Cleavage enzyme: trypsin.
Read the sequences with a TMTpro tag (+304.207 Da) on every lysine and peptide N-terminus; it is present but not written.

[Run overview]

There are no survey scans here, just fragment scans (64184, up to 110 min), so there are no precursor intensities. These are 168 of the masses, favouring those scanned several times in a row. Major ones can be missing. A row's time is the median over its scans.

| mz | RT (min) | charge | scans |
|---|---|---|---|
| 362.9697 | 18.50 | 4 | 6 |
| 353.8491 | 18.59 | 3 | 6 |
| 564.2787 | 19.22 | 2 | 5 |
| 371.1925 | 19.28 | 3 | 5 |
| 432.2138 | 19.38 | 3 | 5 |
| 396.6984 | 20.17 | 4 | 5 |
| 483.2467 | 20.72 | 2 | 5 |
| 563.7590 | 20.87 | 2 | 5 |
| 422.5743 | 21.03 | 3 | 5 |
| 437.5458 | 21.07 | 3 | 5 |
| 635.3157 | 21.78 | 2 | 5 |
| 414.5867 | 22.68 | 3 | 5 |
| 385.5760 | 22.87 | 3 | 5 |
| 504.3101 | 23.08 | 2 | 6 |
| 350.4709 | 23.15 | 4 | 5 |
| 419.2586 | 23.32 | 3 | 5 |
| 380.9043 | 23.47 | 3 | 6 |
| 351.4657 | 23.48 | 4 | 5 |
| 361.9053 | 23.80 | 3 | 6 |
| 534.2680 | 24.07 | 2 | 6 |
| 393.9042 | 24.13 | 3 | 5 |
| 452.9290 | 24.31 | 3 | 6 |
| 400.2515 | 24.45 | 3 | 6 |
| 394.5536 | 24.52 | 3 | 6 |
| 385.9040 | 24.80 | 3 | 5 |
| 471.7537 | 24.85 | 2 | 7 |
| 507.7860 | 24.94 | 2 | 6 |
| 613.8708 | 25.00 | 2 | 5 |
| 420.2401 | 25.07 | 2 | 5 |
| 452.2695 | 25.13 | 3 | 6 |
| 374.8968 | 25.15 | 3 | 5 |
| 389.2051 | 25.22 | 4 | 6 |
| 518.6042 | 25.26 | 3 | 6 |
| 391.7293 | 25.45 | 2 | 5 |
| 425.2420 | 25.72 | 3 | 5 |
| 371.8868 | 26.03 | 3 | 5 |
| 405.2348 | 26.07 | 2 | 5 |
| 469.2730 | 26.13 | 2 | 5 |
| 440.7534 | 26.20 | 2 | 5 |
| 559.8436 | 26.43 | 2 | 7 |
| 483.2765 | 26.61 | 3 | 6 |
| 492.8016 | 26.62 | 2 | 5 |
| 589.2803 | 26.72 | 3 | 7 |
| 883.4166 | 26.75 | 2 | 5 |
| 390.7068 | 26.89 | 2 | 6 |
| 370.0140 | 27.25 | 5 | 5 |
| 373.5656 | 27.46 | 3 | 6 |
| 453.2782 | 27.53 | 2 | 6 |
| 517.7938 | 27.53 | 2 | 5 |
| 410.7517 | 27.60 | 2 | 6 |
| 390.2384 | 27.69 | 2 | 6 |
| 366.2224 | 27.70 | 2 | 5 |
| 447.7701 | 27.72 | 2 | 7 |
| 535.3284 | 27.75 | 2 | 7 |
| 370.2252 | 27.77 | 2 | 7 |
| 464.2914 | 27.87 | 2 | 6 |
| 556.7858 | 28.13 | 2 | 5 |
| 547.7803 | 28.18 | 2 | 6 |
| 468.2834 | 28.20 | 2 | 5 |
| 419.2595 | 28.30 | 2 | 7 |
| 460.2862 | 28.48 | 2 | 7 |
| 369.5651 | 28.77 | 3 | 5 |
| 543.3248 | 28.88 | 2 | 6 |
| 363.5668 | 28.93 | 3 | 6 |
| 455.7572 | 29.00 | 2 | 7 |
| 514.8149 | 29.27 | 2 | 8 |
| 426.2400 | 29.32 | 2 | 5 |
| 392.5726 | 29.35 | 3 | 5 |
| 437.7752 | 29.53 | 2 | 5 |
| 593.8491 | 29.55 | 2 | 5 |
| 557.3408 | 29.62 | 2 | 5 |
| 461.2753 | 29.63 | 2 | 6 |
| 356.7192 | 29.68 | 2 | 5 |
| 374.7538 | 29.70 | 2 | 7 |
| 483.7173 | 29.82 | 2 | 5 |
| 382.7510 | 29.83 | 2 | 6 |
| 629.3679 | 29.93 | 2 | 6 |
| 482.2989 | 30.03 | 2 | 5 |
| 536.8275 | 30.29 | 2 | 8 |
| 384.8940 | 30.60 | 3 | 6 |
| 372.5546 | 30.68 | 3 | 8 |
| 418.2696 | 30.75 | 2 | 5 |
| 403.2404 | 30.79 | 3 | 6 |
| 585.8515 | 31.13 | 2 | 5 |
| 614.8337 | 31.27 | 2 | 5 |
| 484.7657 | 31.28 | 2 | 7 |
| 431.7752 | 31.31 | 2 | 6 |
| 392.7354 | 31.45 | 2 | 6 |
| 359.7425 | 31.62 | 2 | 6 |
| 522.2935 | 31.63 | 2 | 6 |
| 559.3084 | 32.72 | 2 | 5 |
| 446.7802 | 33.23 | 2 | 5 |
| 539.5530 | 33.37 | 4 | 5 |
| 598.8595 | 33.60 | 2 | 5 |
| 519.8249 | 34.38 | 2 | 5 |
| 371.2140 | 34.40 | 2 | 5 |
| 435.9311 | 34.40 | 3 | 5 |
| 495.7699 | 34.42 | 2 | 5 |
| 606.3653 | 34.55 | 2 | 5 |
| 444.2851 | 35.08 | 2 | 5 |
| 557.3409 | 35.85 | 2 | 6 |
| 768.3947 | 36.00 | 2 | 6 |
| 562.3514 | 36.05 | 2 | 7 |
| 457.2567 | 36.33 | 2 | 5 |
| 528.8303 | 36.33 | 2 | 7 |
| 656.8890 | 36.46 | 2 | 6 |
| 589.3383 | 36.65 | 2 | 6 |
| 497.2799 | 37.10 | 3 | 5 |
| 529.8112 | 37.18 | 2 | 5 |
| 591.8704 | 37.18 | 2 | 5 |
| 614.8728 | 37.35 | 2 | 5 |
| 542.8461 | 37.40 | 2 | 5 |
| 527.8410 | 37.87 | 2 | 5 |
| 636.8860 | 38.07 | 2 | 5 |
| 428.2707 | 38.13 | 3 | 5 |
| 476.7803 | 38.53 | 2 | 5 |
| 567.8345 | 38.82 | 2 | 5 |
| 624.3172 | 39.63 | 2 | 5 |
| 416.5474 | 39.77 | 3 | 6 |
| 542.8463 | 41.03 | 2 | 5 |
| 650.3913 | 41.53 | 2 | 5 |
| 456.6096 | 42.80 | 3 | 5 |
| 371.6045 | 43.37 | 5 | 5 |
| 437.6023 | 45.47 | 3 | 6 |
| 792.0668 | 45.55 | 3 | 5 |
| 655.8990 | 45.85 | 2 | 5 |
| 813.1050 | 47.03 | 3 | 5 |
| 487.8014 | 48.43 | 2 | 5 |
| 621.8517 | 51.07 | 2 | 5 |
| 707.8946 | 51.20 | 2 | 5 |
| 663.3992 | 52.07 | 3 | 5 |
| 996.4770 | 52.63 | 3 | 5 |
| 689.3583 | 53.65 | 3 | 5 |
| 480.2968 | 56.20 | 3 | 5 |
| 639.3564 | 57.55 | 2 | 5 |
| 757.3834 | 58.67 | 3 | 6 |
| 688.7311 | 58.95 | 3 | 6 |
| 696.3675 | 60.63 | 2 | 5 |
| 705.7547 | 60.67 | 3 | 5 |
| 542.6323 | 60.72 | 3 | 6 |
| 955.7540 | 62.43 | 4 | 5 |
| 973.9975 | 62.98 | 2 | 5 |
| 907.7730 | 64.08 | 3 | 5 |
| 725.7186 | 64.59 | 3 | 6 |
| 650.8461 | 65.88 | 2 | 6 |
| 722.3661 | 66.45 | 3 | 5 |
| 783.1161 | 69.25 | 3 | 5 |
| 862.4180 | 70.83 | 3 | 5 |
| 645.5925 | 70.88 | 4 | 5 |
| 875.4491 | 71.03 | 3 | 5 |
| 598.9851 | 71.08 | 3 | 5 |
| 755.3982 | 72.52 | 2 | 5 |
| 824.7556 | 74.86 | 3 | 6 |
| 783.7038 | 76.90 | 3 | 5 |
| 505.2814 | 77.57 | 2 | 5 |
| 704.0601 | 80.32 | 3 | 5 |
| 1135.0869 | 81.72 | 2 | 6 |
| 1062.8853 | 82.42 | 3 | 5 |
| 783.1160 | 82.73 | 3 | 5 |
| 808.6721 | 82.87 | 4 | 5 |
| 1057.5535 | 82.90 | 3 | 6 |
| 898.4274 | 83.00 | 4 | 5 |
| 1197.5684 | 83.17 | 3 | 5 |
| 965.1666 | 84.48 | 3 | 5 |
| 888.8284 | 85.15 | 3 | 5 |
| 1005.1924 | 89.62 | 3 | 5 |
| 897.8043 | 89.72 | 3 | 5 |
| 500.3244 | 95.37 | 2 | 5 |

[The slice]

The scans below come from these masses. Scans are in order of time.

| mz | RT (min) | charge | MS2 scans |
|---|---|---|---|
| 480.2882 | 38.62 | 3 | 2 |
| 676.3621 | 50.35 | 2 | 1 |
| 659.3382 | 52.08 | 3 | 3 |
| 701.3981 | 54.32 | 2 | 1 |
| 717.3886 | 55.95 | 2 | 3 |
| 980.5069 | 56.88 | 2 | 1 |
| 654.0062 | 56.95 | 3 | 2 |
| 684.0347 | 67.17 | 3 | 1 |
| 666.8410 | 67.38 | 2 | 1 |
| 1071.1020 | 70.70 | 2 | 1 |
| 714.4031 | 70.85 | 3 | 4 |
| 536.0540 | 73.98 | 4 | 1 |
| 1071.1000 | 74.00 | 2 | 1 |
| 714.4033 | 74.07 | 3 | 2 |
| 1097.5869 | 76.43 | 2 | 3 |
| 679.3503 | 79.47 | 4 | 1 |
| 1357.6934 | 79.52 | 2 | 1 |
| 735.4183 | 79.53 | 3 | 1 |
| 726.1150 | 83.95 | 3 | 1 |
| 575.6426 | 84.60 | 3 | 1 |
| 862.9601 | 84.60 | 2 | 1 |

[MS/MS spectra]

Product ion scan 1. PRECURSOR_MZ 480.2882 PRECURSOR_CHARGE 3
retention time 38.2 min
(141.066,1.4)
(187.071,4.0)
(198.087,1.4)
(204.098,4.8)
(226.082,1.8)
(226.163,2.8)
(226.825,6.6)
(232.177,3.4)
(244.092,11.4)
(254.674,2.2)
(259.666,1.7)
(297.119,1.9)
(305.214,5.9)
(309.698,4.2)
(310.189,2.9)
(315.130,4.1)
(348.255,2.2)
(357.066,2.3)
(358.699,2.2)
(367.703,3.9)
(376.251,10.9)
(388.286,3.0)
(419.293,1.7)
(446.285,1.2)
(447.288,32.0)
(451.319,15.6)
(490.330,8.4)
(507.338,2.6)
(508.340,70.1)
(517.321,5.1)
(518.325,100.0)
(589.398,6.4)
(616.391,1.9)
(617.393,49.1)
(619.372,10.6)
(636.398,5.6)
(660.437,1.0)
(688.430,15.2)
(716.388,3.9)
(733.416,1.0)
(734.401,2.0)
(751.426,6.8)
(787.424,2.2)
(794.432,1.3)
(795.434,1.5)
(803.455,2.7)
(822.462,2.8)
Putative peptide: AAAVAN(deam)QGK
Confidence: 99%
Labelled peaks: 451.319 is y1, 226.163 is y1++, 508.340 is y2, 254.674 is y2++, 636.398 is y3, 751.426 is y4, 822.462 is y5, 376.251 is b1, 447.288 is b2, 518.325 is b3, 617.393 is b4, 688.430 is b5, 803.455 is b6, 619.372 is y3-NH3, 310.189 is y3-NH3++, 733.416 is y4-H2O, 734.401 is y4-NH3, 367.703 is y4-NH3++, 348.255 is a1, 419.293 is a2, 490.330 is a3, 589.398 is a4, 660.437 is a5, 187.071 is internal AN(deam), 244.092 is internal N(deam)Q, 315.130 is internal AN(deam)Q, 305.214 is cleaved tag

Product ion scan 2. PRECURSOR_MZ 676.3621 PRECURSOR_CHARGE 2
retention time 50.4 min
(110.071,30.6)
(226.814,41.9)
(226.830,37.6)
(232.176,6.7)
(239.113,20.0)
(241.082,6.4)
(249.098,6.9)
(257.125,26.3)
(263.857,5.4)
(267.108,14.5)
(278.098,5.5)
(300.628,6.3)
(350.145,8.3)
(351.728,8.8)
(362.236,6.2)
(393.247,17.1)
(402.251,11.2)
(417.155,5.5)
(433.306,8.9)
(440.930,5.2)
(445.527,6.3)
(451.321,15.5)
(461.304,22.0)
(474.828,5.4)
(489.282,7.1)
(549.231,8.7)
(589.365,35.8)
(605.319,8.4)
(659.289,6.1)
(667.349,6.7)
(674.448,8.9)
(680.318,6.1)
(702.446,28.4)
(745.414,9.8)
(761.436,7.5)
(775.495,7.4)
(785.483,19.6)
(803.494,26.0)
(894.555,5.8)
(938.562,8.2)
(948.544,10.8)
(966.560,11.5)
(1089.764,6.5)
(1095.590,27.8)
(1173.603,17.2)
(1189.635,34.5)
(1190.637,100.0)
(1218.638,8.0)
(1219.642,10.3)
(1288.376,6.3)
Putative peptide: GVQLTYEHT
Confidence: 99%
Labelled peaks: 257.125 is y2, 549.231 is y4, 362.236 is b1, 461.304 is b2, 589.365 is b3, 702.446 is b4, 803.494 is b5, 966.560 is b6, 239.113 is y2-H2O, 785.483 is b5-H2O, 948.544 is b6-H2O, 433.306 is a2, 674.448 is a4, 775.495 is a5, 938.562 is a6, 110.071 is immonium H

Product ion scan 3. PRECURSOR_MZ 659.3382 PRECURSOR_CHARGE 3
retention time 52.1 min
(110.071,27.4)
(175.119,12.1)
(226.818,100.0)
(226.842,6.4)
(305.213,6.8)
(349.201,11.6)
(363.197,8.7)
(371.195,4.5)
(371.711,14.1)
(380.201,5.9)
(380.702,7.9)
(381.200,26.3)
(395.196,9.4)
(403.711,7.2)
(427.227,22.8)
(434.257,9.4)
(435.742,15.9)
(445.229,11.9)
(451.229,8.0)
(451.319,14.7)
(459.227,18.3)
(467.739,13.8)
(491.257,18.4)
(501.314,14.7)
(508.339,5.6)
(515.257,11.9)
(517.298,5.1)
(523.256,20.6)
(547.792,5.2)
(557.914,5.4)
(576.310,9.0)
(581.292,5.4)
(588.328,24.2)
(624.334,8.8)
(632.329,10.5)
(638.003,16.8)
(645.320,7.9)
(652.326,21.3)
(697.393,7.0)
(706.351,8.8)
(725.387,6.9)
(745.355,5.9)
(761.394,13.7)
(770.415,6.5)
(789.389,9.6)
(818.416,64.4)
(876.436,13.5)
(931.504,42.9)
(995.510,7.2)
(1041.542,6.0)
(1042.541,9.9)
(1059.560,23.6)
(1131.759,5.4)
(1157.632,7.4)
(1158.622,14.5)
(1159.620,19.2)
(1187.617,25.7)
Putative peptide: EM(ox)AHQQIGMEVLNR
Confidence: 99%
Labelled peaks: 175.119 is y1, 501.314 is y4, 761.394 is y6, 381.200 is y6++, 818.416 is y7, 931.504 is y8, 1059.560 is y9, 1187.617 is y10, 434.257 is b1, 581.292 is b2, 652.326 is b3, 789.389 is b4, 395.196 is b4++, 459.227 is b5++, 523.256 is b6++, 1041.542 is y9-H2O, 1042.541 is y9-NH3, 588.328 is b3-CH4SO, 725.387 is b4-CH4SO, 624.334 is a3, 638.003 is parent-CH4SO+++, 427.227 is internal QQIG, 110.071 is immonium H, 305.213 is cleaved tag

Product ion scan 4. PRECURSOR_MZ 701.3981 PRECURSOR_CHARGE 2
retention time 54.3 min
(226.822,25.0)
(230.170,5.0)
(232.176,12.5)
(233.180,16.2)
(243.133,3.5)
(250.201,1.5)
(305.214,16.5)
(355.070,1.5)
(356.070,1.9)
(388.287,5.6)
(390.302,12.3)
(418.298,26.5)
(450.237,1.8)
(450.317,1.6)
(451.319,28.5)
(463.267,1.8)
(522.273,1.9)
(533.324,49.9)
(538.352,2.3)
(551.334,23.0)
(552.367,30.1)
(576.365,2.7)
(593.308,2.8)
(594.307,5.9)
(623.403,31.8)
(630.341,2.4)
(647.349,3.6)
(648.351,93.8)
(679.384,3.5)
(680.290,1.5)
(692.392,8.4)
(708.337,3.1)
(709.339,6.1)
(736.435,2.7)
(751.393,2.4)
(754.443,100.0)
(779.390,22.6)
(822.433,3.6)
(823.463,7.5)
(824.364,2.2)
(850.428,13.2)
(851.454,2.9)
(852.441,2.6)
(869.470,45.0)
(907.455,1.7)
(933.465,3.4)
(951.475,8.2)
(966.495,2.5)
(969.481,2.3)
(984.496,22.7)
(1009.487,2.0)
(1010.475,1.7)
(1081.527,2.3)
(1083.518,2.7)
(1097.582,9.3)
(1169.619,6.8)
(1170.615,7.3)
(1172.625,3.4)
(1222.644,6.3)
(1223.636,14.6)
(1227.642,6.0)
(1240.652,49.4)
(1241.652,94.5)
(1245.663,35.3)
Putative peptide: LDN(deam)MATK
Confidence: 99%
Labelled peaks: 451.319 is y1, 552.367 is y2, 623.403 is y3, 754.443 is y4, 869.470 is y5, 984.496 is y6, 418.298 is b1, 533.324 is b2, 648.351 is b3, 779.390 is b4, 850.428 is b5, 951.475 is b6, 736.435 is y4-H2O, 851.454 is y5-H2O, 852.441 is y5-NH3, 966.495 is y6-H2O, 630.341 is b3-H2O, 933.465 is b6-H2O, 390.302 is a1, 751.393 is a4, 822.433 is a5, 692.392 is parent-H2O++, 305.214 is cleaved tag

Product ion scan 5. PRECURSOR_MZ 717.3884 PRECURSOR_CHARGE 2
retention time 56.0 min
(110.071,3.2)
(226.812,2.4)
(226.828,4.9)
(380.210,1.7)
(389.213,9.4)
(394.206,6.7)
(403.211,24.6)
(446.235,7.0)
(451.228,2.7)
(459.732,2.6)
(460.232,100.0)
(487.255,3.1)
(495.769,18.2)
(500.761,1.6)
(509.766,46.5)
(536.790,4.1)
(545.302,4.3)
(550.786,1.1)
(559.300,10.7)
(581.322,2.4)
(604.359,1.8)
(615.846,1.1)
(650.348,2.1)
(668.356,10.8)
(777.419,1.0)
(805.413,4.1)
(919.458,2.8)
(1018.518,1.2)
Putative peptide: EFSHNVVLAN
Confidence: 99%
Labelled peaks: 500.761 is y9++, 581.322 is b2, 668.356 is b3, 805.413 is b4, 919.458 is b5, 460.232 is b5++, 1018.518 is b6, 509.766 is b6++, 559.300 is b7++, 615.846 is b8++, 650.348 is b3-H2O, 451.228 is b5-H2O++, 550.786 is b7-NH3++, 777.419 is a4, 110.071 is immonium H

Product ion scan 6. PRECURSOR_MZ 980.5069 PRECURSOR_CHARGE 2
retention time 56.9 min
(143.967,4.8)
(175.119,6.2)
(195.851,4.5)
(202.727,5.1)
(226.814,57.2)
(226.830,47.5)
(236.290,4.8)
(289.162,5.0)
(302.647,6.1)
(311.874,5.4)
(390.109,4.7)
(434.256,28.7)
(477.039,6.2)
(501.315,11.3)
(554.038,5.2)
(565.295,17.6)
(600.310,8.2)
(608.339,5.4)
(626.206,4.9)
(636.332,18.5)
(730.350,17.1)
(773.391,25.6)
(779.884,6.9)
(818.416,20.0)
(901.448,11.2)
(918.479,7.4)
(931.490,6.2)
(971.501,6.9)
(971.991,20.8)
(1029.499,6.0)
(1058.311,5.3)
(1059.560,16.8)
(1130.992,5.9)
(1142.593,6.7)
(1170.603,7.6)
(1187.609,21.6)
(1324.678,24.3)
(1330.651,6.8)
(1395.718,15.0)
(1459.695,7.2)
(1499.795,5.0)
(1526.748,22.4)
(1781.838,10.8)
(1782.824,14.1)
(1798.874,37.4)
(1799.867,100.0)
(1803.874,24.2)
Against scan 3, this peptide measures about 15.99 Da lighter. Recurring here: scan 3's b1, y1, y4, y7, y9 and y10. Shifted by that mass: scan 3's b2 to 565.295, b3 to 636.332, b4 to 773.391.
Putative peptide: EMAHQQIGMEVLNR
Confidence: 99%
Labelled peaks: 175.119 is y1, 289.162 is y2, 501.315 is y4, 818.416 is y7, 1059.560 is y9, 1187.609 is y10, 1324.678 is y11, 1395.718 is y12, 1526.748 is y13, 434.256 is b1, 565.295 is b2, 636.332 is b3, 773.391 is b4, 901.448 is b5, 1029.499 is b6, 1142.593 is b7, 600.310 is b8++, 1330.651 is b9, 1459.695 is b10, 730.350 is b10++, 779.884 is b11++, 608.339 is a3, 971.501 is parent-H2O++, 971.991 is parent-NH3++

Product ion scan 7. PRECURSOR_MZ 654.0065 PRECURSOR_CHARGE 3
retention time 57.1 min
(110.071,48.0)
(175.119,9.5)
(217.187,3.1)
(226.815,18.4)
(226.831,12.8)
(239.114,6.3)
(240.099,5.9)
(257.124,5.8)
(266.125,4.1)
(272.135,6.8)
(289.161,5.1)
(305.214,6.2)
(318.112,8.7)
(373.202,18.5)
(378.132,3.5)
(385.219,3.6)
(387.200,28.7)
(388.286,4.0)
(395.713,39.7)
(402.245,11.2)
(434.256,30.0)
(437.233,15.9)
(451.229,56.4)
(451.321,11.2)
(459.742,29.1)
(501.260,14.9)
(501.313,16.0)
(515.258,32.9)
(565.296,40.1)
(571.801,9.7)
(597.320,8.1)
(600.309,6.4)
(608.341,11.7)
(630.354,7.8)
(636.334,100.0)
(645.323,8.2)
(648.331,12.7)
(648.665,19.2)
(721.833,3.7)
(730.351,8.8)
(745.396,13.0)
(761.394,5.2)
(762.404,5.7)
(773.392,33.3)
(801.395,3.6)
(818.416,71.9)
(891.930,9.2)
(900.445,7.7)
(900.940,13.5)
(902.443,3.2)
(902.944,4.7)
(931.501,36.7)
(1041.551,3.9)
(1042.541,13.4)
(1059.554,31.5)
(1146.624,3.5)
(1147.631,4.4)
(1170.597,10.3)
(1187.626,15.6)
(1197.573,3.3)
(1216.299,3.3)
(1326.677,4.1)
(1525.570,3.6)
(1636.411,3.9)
Same neutral mass as scan 6, at another charge and at about the same time. The peaks in common include that scan's b8++, b10++, y1, y2, y4, y7, y9 and y10.
Putative peptide: EMAHQQIGMEVLNR
Confidence: 99%
Labelled peaks: 175.119 is y1, 289.161 is y2, 402.245 is y3, 501.313 is y4, 630.354 is y5, 761.394 is y6, 818.416 is y7, 931.501 is y8, 1059.554 is y9, 1187.626 is y10, 434.256 is b1, 565.296 is b2, 636.334 is b3, 773.392 is b4, 387.200 is b4++, 451.229 is b5++, 515.258 is b6++, 571.801 is b7++, 600.309 is b8++, 730.351 is b10++, 272.135 is y2-NH3, 385.219 is y3-NH3, 801.395 is y7-NH3, 1041.551 is y9-H2O, 1042.541 is y9-NH3, 1170.597 is y10-NH3, 721.833 is b10-NH3++, 608.341 is a3, 745.396 is a4, 648.331 is parent-NH3+++, 257.124 is internal QQ, 266.125 is internal HQ, 318.112 is internal GME, 110.071 is immonium H, 305.214 is cleaved tag, 648.665 is parent-NH3+++ isotope

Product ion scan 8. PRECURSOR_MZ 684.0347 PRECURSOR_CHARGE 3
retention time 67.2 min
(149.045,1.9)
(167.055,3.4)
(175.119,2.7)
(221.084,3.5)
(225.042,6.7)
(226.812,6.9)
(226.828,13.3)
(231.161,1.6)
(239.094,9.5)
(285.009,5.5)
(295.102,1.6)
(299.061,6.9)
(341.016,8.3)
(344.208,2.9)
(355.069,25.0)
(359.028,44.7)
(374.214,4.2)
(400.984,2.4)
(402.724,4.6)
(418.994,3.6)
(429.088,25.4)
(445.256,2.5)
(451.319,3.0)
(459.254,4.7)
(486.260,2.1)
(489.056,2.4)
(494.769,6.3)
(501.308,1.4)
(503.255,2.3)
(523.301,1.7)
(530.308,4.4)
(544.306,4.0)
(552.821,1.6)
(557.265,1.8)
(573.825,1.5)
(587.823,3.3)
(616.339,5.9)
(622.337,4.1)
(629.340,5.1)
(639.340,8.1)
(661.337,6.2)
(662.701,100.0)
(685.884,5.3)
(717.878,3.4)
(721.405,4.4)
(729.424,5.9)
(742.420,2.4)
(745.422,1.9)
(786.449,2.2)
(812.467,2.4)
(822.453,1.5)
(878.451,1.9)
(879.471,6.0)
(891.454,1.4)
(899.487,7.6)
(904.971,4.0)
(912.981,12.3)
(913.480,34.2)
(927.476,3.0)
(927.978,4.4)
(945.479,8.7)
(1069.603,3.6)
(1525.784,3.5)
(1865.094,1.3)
Putative peptide: RPETEAVSM(ox)LLEQAR
Confidence: 99%
Labelled peaks: 175.119 is y1, 374.214 is y3, 503.255 is y4, 616.339 is y5, 729.424 is y6, 231.161 is b1++, 344.208 is b3++, 459.254 is b5++, 494.769 is b6++, 544.306 is b7++, 587.823 is b8++, 661.337 is b9++, 717.878 is b10++, 945.479 is y8-H2O, 1525.784 is y14-CH4SO, 899.487 is b5-H2O, 486.260 is b6-NH3++, 1069.603 is b7-H2O, 662.701 is parent-CH4SO+++

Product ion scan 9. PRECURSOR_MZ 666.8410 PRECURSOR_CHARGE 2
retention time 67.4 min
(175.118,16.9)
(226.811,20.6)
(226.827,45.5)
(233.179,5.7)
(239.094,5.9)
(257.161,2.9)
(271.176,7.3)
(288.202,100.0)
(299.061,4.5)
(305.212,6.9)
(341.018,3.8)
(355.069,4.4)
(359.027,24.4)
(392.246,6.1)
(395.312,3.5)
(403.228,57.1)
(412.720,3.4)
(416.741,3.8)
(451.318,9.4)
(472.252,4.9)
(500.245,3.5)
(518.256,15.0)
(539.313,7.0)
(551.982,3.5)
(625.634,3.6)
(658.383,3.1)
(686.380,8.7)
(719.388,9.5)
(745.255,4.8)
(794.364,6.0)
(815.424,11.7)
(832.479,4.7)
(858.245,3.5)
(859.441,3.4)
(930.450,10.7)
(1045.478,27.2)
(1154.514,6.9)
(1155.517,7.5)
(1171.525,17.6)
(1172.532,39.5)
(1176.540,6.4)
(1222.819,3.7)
Putative peptide: SFFEN(deam)DLR
Confidence: 99%
Labelled peaks: 175.118 is y1, 288.202 is y2, 403.228 is y3, 518.256 is y4, 794.364 is y6, 392.246 is b1, 539.313 is b2, 686.380 is b3, 815.424 is b4, 930.450 is b5, 1045.478 is b6, 271.176 is y2-NH3, 500.245 is y4-H2O, 658.383 is a3, 305.212 is cleaved tag

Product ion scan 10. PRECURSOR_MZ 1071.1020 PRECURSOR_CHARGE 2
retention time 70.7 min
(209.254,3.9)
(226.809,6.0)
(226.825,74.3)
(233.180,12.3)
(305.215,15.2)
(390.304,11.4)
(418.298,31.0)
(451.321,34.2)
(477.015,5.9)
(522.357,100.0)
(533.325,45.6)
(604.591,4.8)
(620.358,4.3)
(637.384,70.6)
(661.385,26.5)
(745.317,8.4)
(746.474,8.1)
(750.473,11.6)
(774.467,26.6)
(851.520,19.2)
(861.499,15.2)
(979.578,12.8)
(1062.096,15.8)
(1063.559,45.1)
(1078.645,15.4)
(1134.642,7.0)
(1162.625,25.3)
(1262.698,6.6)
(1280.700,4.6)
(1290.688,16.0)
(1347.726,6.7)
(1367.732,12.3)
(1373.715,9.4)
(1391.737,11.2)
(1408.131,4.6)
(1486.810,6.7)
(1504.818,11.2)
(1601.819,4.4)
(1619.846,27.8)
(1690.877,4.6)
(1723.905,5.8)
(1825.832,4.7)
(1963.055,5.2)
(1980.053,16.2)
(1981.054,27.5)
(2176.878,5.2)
Putative peptide: IDQLSSDVQTLN(deam)AK
Confidence: 99%
Labelled peaks: 451.321 is y1, 522.357 is y2, 637.384 is y3, 750.473 is y4, 851.520 is y5, 979.578 is y6, 1078.645 is y7, 1280.700 is y9, 1367.732 is y10, 1723.905 is y13, 418.298 is b1, 533.325 is b2, 661.385 is b3, 774.467 is b4, 861.499 is b5, 1063.559 is b7, 1162.625 is b8, 1290.688 is b9, 1391.737 is b10, 1504.818 is b11, 1619.846 is b12, 1690.877 is b13, 620.358 is y3-NH3, 1262.698 is y9-H2O, 1373.715 is b10-H2O, 1486.810 is b11-H2O, 390.304 is a1, 746.474 is a4, 1062.096 is parent-H2O++, 305.215 is cleaved tag

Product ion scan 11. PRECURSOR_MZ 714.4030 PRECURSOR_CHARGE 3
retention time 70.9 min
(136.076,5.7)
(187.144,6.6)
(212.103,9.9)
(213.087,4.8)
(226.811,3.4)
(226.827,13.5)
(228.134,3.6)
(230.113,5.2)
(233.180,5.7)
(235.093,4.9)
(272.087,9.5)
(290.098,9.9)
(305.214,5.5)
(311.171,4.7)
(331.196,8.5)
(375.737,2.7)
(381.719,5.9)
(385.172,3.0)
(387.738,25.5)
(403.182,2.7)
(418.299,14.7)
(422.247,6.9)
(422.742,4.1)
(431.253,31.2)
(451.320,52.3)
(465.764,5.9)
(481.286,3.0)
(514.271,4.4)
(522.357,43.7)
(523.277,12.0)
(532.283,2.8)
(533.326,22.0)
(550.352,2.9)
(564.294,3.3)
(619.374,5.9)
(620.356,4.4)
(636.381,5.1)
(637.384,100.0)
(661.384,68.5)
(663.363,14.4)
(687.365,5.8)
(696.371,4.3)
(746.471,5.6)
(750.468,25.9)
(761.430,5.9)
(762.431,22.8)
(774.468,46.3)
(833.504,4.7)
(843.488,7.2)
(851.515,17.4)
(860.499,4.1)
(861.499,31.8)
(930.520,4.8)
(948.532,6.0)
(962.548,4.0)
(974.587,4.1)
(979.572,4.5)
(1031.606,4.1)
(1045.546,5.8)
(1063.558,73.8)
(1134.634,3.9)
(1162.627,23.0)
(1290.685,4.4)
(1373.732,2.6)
Same neutral mass as scan 10, in a different charge state and at about the same time. Recurring here: that scan's b8, b9, y1, y2, y3, y4, y5 and y6.
Putative peptide: IDQLSSDVQTLN(deam)AK
Confidence: 99%
Labelled peaks: 451.320 is y1, 522.357 is y2, 637.384 is y3, 750.468 is y4, 375.737 is y4++, 851.515 is y5, 979.572 is y6, 418.299 is b1, 533.326 is b2, 661.384 is b3, 774.468 is b4, 861.499 is b5, 948.532 is b6, 1063.558 is b7, 1162.627 is b8, 1290.685 is b9, 619.374 is y3-H2O, 620.356 is y3-NH3, 833.504 is y5-H2O, 962.548 is y6-NH3, 481.286 is y6-H2O++, 843.488 is b5-H2O, 930.520 is b6-H2O, 1045.546 is b7-H2O, 1373.732 is b10-H2O, 746.471 is a4, 1134.634 is a8, 212.103 is internal QT-H2O, 228.134 is internal VQ, 230.113 is internal QT, 272.087 is internal SSD-H2O, 290.098 is internal SSD, 403.182 is internal LSSD, 305.214 is cleaved tag

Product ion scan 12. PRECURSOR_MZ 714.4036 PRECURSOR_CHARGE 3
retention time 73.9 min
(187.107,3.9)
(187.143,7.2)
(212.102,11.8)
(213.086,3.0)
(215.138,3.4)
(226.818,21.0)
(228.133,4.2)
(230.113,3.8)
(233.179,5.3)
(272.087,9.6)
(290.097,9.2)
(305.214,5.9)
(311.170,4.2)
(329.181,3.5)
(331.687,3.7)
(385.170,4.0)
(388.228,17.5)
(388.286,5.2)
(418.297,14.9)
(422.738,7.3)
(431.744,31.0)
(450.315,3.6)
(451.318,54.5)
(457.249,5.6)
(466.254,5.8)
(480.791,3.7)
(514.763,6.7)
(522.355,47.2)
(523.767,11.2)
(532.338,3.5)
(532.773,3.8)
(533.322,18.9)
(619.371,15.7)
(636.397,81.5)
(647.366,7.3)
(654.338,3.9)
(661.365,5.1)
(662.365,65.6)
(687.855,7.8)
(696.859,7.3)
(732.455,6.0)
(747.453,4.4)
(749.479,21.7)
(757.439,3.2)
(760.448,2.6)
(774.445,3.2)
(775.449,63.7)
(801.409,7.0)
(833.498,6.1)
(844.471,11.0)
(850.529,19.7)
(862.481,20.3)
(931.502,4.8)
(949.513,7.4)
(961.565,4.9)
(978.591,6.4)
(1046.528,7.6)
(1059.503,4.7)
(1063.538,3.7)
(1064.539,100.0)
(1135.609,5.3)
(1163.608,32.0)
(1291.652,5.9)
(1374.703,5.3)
Same neutral mass as scan 10, in a different charge state, but 3 min later. A modification may sit on another residue here, which would move the fragments between the two sites. The peaks in common include scan 10's b1, b2, y1 and y2.
Putative peptide: IDQ(deam)LSSDVQTLNAK
Confidence: 99%
Labelled peaks: 451.318 is y1, 522.355 is y2, 636.397 is y3, 749.479 is y4, 850.529 is y5, 978.591 is y6, 418.297 is b1, 533.322 is b2, 662.365 is b3, 775.449 is b4, 862.481 is b5, 949.513 is b6, 1064.539 is b7, 1163.608 is b8, 619.371 is y3-NH3, 732.455 is y4-NH3, 833.498 is y5-NH3, 961.565 is y6-NH3, 480.791 is y6-H2O++, 757.439 is b4-H2O, 844.471 is b5-H2O, 931.502 is b6-H2O, 1046.528 is b7-H2O, 1374.703 is b10-H2O, 747.453 is a4, 1135.609 is a8, 187.143 is internal TL-CO, 212.102 is internal QT-H2O, 215.138 is internal TL, 228.133 is internal VQ, 230.113 is internal QT, 272.087 is internal SSD-H2O, 290.097 is internal SSD, 311.170 is internal VQT-H2O, 329.181 is internal VQT, 305.214 is cleaved tag

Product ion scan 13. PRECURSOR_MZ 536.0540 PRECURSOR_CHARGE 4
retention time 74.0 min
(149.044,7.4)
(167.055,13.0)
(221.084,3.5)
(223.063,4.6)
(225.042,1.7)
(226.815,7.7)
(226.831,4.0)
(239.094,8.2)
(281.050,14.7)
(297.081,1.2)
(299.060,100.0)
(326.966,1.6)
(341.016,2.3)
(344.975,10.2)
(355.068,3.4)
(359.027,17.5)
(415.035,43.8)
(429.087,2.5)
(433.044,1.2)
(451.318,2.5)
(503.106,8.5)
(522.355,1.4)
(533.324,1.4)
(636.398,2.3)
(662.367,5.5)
Same neutral mass as scan 11, in a different charge state, but 3 min later. A modification may sit on another residue here, which would move the fragments between the two sites. The peaks in common include scan 11's b2, y1 and y2.
Putative peptide: IDQ(deam)LSSDVQTLNAK
Confidence: 70%
Lower-ranked matches: something unlisted (30%)
Labelled peaks: 451.318 is y1, 522.355 is y2, 636.398 is y3, 533.324 is b2, 662.367 is b3

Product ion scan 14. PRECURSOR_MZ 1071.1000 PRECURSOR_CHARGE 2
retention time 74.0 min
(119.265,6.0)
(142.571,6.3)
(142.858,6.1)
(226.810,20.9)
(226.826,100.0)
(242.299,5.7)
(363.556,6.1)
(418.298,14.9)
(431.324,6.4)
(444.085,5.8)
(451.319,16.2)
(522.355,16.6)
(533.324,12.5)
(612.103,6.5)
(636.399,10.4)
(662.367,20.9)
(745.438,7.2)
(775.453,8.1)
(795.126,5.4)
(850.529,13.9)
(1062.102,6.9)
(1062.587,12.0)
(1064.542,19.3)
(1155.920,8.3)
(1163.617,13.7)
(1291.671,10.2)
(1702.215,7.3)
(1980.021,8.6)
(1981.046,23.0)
The same neutral mass as scan 11, in a different charge state, but 3 min later. A modification may sit on another residue here, which would move the fragments between the two sites. The peaks in common include scan 11's b1, b2, y1 and y2.
Putative peptide: IDQ(deam)LSSDVQTLNAK
Confidence: 99%
Labelled peaks: 451.319 is y1, 522.355 is y2, 636.399 is y3, 850.529 is y5, 418.298 is b1, 533.324 is b2, 662.367 is b3, 775.453 is b4, 1064.542 is b7, 1163.617 is b8, 1291.671 is b9, 1062.102 is parent-H2O++, 1062.587 is parent-NH3++

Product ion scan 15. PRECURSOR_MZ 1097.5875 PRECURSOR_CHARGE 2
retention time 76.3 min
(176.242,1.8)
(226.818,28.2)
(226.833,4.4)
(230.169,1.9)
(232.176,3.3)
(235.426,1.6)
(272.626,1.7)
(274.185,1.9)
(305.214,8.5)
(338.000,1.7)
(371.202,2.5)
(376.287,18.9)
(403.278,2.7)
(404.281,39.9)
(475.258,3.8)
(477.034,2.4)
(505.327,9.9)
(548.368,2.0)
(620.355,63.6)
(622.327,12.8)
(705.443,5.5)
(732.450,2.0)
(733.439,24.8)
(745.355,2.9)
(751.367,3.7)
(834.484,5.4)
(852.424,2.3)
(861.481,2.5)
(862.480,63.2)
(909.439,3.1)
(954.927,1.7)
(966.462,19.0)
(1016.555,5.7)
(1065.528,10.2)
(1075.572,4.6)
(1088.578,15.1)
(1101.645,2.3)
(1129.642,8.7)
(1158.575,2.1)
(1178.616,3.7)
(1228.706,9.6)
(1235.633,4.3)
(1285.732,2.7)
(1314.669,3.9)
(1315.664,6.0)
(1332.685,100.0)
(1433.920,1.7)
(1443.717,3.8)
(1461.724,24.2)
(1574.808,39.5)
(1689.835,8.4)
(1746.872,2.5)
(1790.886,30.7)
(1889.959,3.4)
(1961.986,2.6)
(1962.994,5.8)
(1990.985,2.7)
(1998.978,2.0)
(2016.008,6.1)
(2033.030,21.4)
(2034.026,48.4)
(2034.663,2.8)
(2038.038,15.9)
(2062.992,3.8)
Putative peptide: VTDIEPGLVGGTEFSNVR
Confidence: 99%
Labelled peaks: 274.185 is y2, 475.258 is y4, 622.327 is y5, 751.367 is y6, 852.424 is y7, 909.439 is y8, 966.462 is y9, 1065.528 is y10, 1178.616 is y11, 1235.633 is y12, 1332.685 is y13, 1461.724 is y14, 1574.808 is y15, 1689.835 is y16, 1790.886 is y17, 404.281 is b1, 505.327 is b2, 620.355 is b3, 733.439 is b4, 862.480 is b5, 1016.555 is b7, 1129.642 is b8, 1228.706 is b9, 1285.732 is b10, 371.202 is y3-NH3, 1314.669 is y13-H2O, 1315.664 is y13-NH3, 1443.717 is y14-H2O, 376.287 is a1, 705.443 is a4, 834.484 is a5, 1101.645 is a8, 1088.578 is parent-H2O++, 305.214 is cleaved tag

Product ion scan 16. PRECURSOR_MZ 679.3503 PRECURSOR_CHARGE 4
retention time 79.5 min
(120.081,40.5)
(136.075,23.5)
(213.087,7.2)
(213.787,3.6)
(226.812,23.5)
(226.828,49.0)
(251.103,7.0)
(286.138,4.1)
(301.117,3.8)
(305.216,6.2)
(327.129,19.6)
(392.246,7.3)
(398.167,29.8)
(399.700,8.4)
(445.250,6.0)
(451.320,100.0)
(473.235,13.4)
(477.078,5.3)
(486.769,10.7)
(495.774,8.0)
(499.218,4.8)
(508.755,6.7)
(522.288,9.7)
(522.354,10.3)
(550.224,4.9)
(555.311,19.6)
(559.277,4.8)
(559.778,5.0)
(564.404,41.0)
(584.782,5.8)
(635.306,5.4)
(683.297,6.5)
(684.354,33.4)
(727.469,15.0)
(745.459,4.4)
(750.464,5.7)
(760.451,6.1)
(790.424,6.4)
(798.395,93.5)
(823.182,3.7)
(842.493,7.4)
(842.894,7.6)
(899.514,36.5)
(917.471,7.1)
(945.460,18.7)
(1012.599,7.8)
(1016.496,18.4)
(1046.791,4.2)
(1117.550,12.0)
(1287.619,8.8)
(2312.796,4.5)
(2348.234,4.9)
Putative peptide: SYENFATSTPDNAIGDYLK
Confidence: 99%
Labelled peaks: 451.320 is y1, 564.404 is y2, 727.469 is y3, 842.493 is y4, 899.514 is y5, 1012.599 is y6, 392.246 is b1, 555.311 is b2, 684.354 is b3, 798.395 is b4, 945.460 is b5, 1016.496 is b6, 1117.550 is b7, 790.424 is y12-H2O++, 1287.619 is b9-H2O, 917.471 is a5, 213.087 is internal PD, 286.138 is internal STP, 301.117 is internal DNA, 327.129 is internal PDN, 398.167 is internal PDNA, 120.081 is immonium F, 136.075 is immonium Y, 305.216 is cleaved tag

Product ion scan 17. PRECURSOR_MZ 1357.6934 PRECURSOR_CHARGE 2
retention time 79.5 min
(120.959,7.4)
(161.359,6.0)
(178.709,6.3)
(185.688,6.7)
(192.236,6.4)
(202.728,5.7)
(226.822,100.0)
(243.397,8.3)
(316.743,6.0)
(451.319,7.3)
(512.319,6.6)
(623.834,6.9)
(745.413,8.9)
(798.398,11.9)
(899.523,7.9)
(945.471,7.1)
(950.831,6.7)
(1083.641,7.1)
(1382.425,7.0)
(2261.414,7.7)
The same neutral mass as scan 16, at another charge and at about the same time. Recurring here: scan 16's b4, b5, y1 and y5.
Putative peptide: SYENFATSTPDNAIGDYLK
Confidence: 90%
Labelled peaks: 451.319 is y1, 899.523 is y5, 1083.641 is y7, 798.398 is b4, 945.471 is b5

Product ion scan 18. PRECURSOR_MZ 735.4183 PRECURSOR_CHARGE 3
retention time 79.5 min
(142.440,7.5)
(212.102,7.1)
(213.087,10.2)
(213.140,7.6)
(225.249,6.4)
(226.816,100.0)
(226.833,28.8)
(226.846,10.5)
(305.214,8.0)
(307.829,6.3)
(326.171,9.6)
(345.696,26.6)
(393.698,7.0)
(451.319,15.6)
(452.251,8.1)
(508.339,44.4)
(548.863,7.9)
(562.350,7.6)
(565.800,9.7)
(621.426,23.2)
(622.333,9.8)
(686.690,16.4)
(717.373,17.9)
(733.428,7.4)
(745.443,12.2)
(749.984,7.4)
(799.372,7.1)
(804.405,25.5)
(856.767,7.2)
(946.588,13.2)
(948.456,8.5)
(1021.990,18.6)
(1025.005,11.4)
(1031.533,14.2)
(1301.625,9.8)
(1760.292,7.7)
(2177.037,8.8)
Putative peptide: GPEESLNINPDLLGK
Confidence: 99%
Labelled peaks: 451.319 is y1, 508.339 is y2, 621.426 is y3, 946.588 is y6, 717.373 is b4, 804.405 is b5, 1031.533 is b7, 326.171 is internal PDL, 305.214 is cleaved tag

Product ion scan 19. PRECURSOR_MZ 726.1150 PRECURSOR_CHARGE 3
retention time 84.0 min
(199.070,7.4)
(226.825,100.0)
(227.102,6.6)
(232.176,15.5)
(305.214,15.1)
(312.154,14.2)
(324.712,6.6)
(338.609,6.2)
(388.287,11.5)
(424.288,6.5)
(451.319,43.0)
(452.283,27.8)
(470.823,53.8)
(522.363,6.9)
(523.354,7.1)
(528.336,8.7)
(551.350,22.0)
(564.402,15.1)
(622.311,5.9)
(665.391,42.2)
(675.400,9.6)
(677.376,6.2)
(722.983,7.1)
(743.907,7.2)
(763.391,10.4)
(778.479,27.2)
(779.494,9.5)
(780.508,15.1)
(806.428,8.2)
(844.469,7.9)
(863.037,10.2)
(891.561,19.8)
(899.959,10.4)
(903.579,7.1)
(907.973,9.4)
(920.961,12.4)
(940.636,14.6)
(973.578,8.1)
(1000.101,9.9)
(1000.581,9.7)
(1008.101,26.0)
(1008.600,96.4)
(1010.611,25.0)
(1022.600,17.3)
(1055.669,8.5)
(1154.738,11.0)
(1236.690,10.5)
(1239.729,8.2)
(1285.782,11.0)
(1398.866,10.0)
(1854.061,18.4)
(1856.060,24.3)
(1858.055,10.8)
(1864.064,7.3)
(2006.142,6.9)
Putative peptide: FVNILMVDGKK
Confidence: 99%
Labelled peaks: 451.319 is y1, 940.636 is y3, 470.823 is y3++, 1055.669 is y4, 528.336 is y4++, 1154.738 is y5, 1285.782 is y6, 1398.866 is y7, 863.037 is y10++, 452.283 is b1, 551.350 is b2, 665.391 is b3, 778.479 is b4, 891.561 is b5, 1022.600 is b6, 1236.690 is b8, 424.288 is a1, 523.354 is a2, 305.214 is cleaved tag

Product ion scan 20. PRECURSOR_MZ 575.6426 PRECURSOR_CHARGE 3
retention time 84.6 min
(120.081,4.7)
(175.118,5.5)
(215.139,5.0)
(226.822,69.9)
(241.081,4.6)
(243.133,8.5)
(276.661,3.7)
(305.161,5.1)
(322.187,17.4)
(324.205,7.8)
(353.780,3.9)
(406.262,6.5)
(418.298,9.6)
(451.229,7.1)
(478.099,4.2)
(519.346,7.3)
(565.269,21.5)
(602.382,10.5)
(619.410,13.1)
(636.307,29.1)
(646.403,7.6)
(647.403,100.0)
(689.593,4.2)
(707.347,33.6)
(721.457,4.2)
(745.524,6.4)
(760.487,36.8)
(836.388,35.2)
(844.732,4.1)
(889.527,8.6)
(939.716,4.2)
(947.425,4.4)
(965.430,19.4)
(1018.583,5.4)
Putative peptide: LTGALEEAANEFR
Confidence: 99%
Labelled peaks: 175.118 is y1, 322.187 is y2, 451.229 is y3, 565.269 is y4, 636.307 is y5, 707.347 is y6, 836.388 is y7, 965.430 is y8, 418.298 is b1, 519.346 is b2, 647.403 is b4, 760.487 is b5, 889.527 is b6, 305.161 is y2-NH3, 947.425 is y8-H2O, 619.410 is a4, 215.139 is internal LE-CO, 243.133 is internal LE, 120.081 is immonium F

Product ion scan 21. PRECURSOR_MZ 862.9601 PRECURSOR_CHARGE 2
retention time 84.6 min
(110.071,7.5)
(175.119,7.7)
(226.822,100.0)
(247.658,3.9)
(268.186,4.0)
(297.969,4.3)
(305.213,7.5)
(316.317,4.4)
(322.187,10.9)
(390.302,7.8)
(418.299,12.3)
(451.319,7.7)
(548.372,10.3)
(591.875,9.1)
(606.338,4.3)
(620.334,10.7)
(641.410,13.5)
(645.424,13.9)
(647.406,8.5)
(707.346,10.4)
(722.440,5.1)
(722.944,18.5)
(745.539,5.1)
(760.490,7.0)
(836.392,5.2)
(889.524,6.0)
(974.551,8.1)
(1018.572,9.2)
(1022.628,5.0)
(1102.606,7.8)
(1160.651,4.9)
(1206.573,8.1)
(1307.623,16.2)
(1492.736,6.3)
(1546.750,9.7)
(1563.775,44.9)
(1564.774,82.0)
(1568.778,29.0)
Same neutral mass as scan 20, in a different charge state and at about the same time. Shared peaks include scan 20's b1, b4, b5, b6, y1, y2, y6 and y7.
Putative peptide: LTGALEEAANEFR
Confidence: 99%
Labelled peaks: 175.119 is y1, 322.187 is y2, 707.346 is y6, 836.392 is y7, 1206.573 is y11, 1307.623 is y12, 418.299 is b1, 647.406 is b4, 760.490 is b5, 889.524 is b6, 1018.572 is b7, 1160.651 is b9, 390.302 is a1, 548.372 is a3, 305.213 is cleaved tag

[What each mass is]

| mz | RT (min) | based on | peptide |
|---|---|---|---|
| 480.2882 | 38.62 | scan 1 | AAAVAN(deam)QGK |
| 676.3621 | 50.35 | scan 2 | GVQLTYEHT |
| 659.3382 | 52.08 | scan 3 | EM(ox)AHQQIGMEVLNR |
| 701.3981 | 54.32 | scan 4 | LDN(deam)MATK |
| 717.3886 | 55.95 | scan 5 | EFSHNVVLAN |
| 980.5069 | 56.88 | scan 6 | EMAHQQIGMEVLNR |
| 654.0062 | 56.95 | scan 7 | EMAHQQIGMEVLNR |
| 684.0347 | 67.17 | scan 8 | RPETEAVSM(ox)LLEQAR |
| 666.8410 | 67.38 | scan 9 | SFFEN(deam)DLR |
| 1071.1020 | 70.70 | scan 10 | IDQLSSDVQTLN(deam)AK |
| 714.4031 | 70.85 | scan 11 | IDQLSSDVQTLN(deam)AK |
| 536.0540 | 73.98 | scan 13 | IDQ(deam)LSSDVQTLNAK (uncertain) |
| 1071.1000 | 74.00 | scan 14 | IDQ(deam)LSSDVQTLNAK |
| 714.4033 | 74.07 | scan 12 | IDQ(deam)LSSDVQTLNAK |
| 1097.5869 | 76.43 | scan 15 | VTDIEPGLVGGTEFSNVR |
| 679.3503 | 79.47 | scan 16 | SYENFATSTPDNAIGDYLK |
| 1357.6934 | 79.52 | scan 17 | SYENFATSTPDNAIGDYLK |
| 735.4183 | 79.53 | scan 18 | GPEESLNINPDLLGK |
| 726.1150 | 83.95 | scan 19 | FVNILMVDGKK |
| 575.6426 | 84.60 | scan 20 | LTGALEEAANEFR |
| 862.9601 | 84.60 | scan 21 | LTGALEEAANEFR |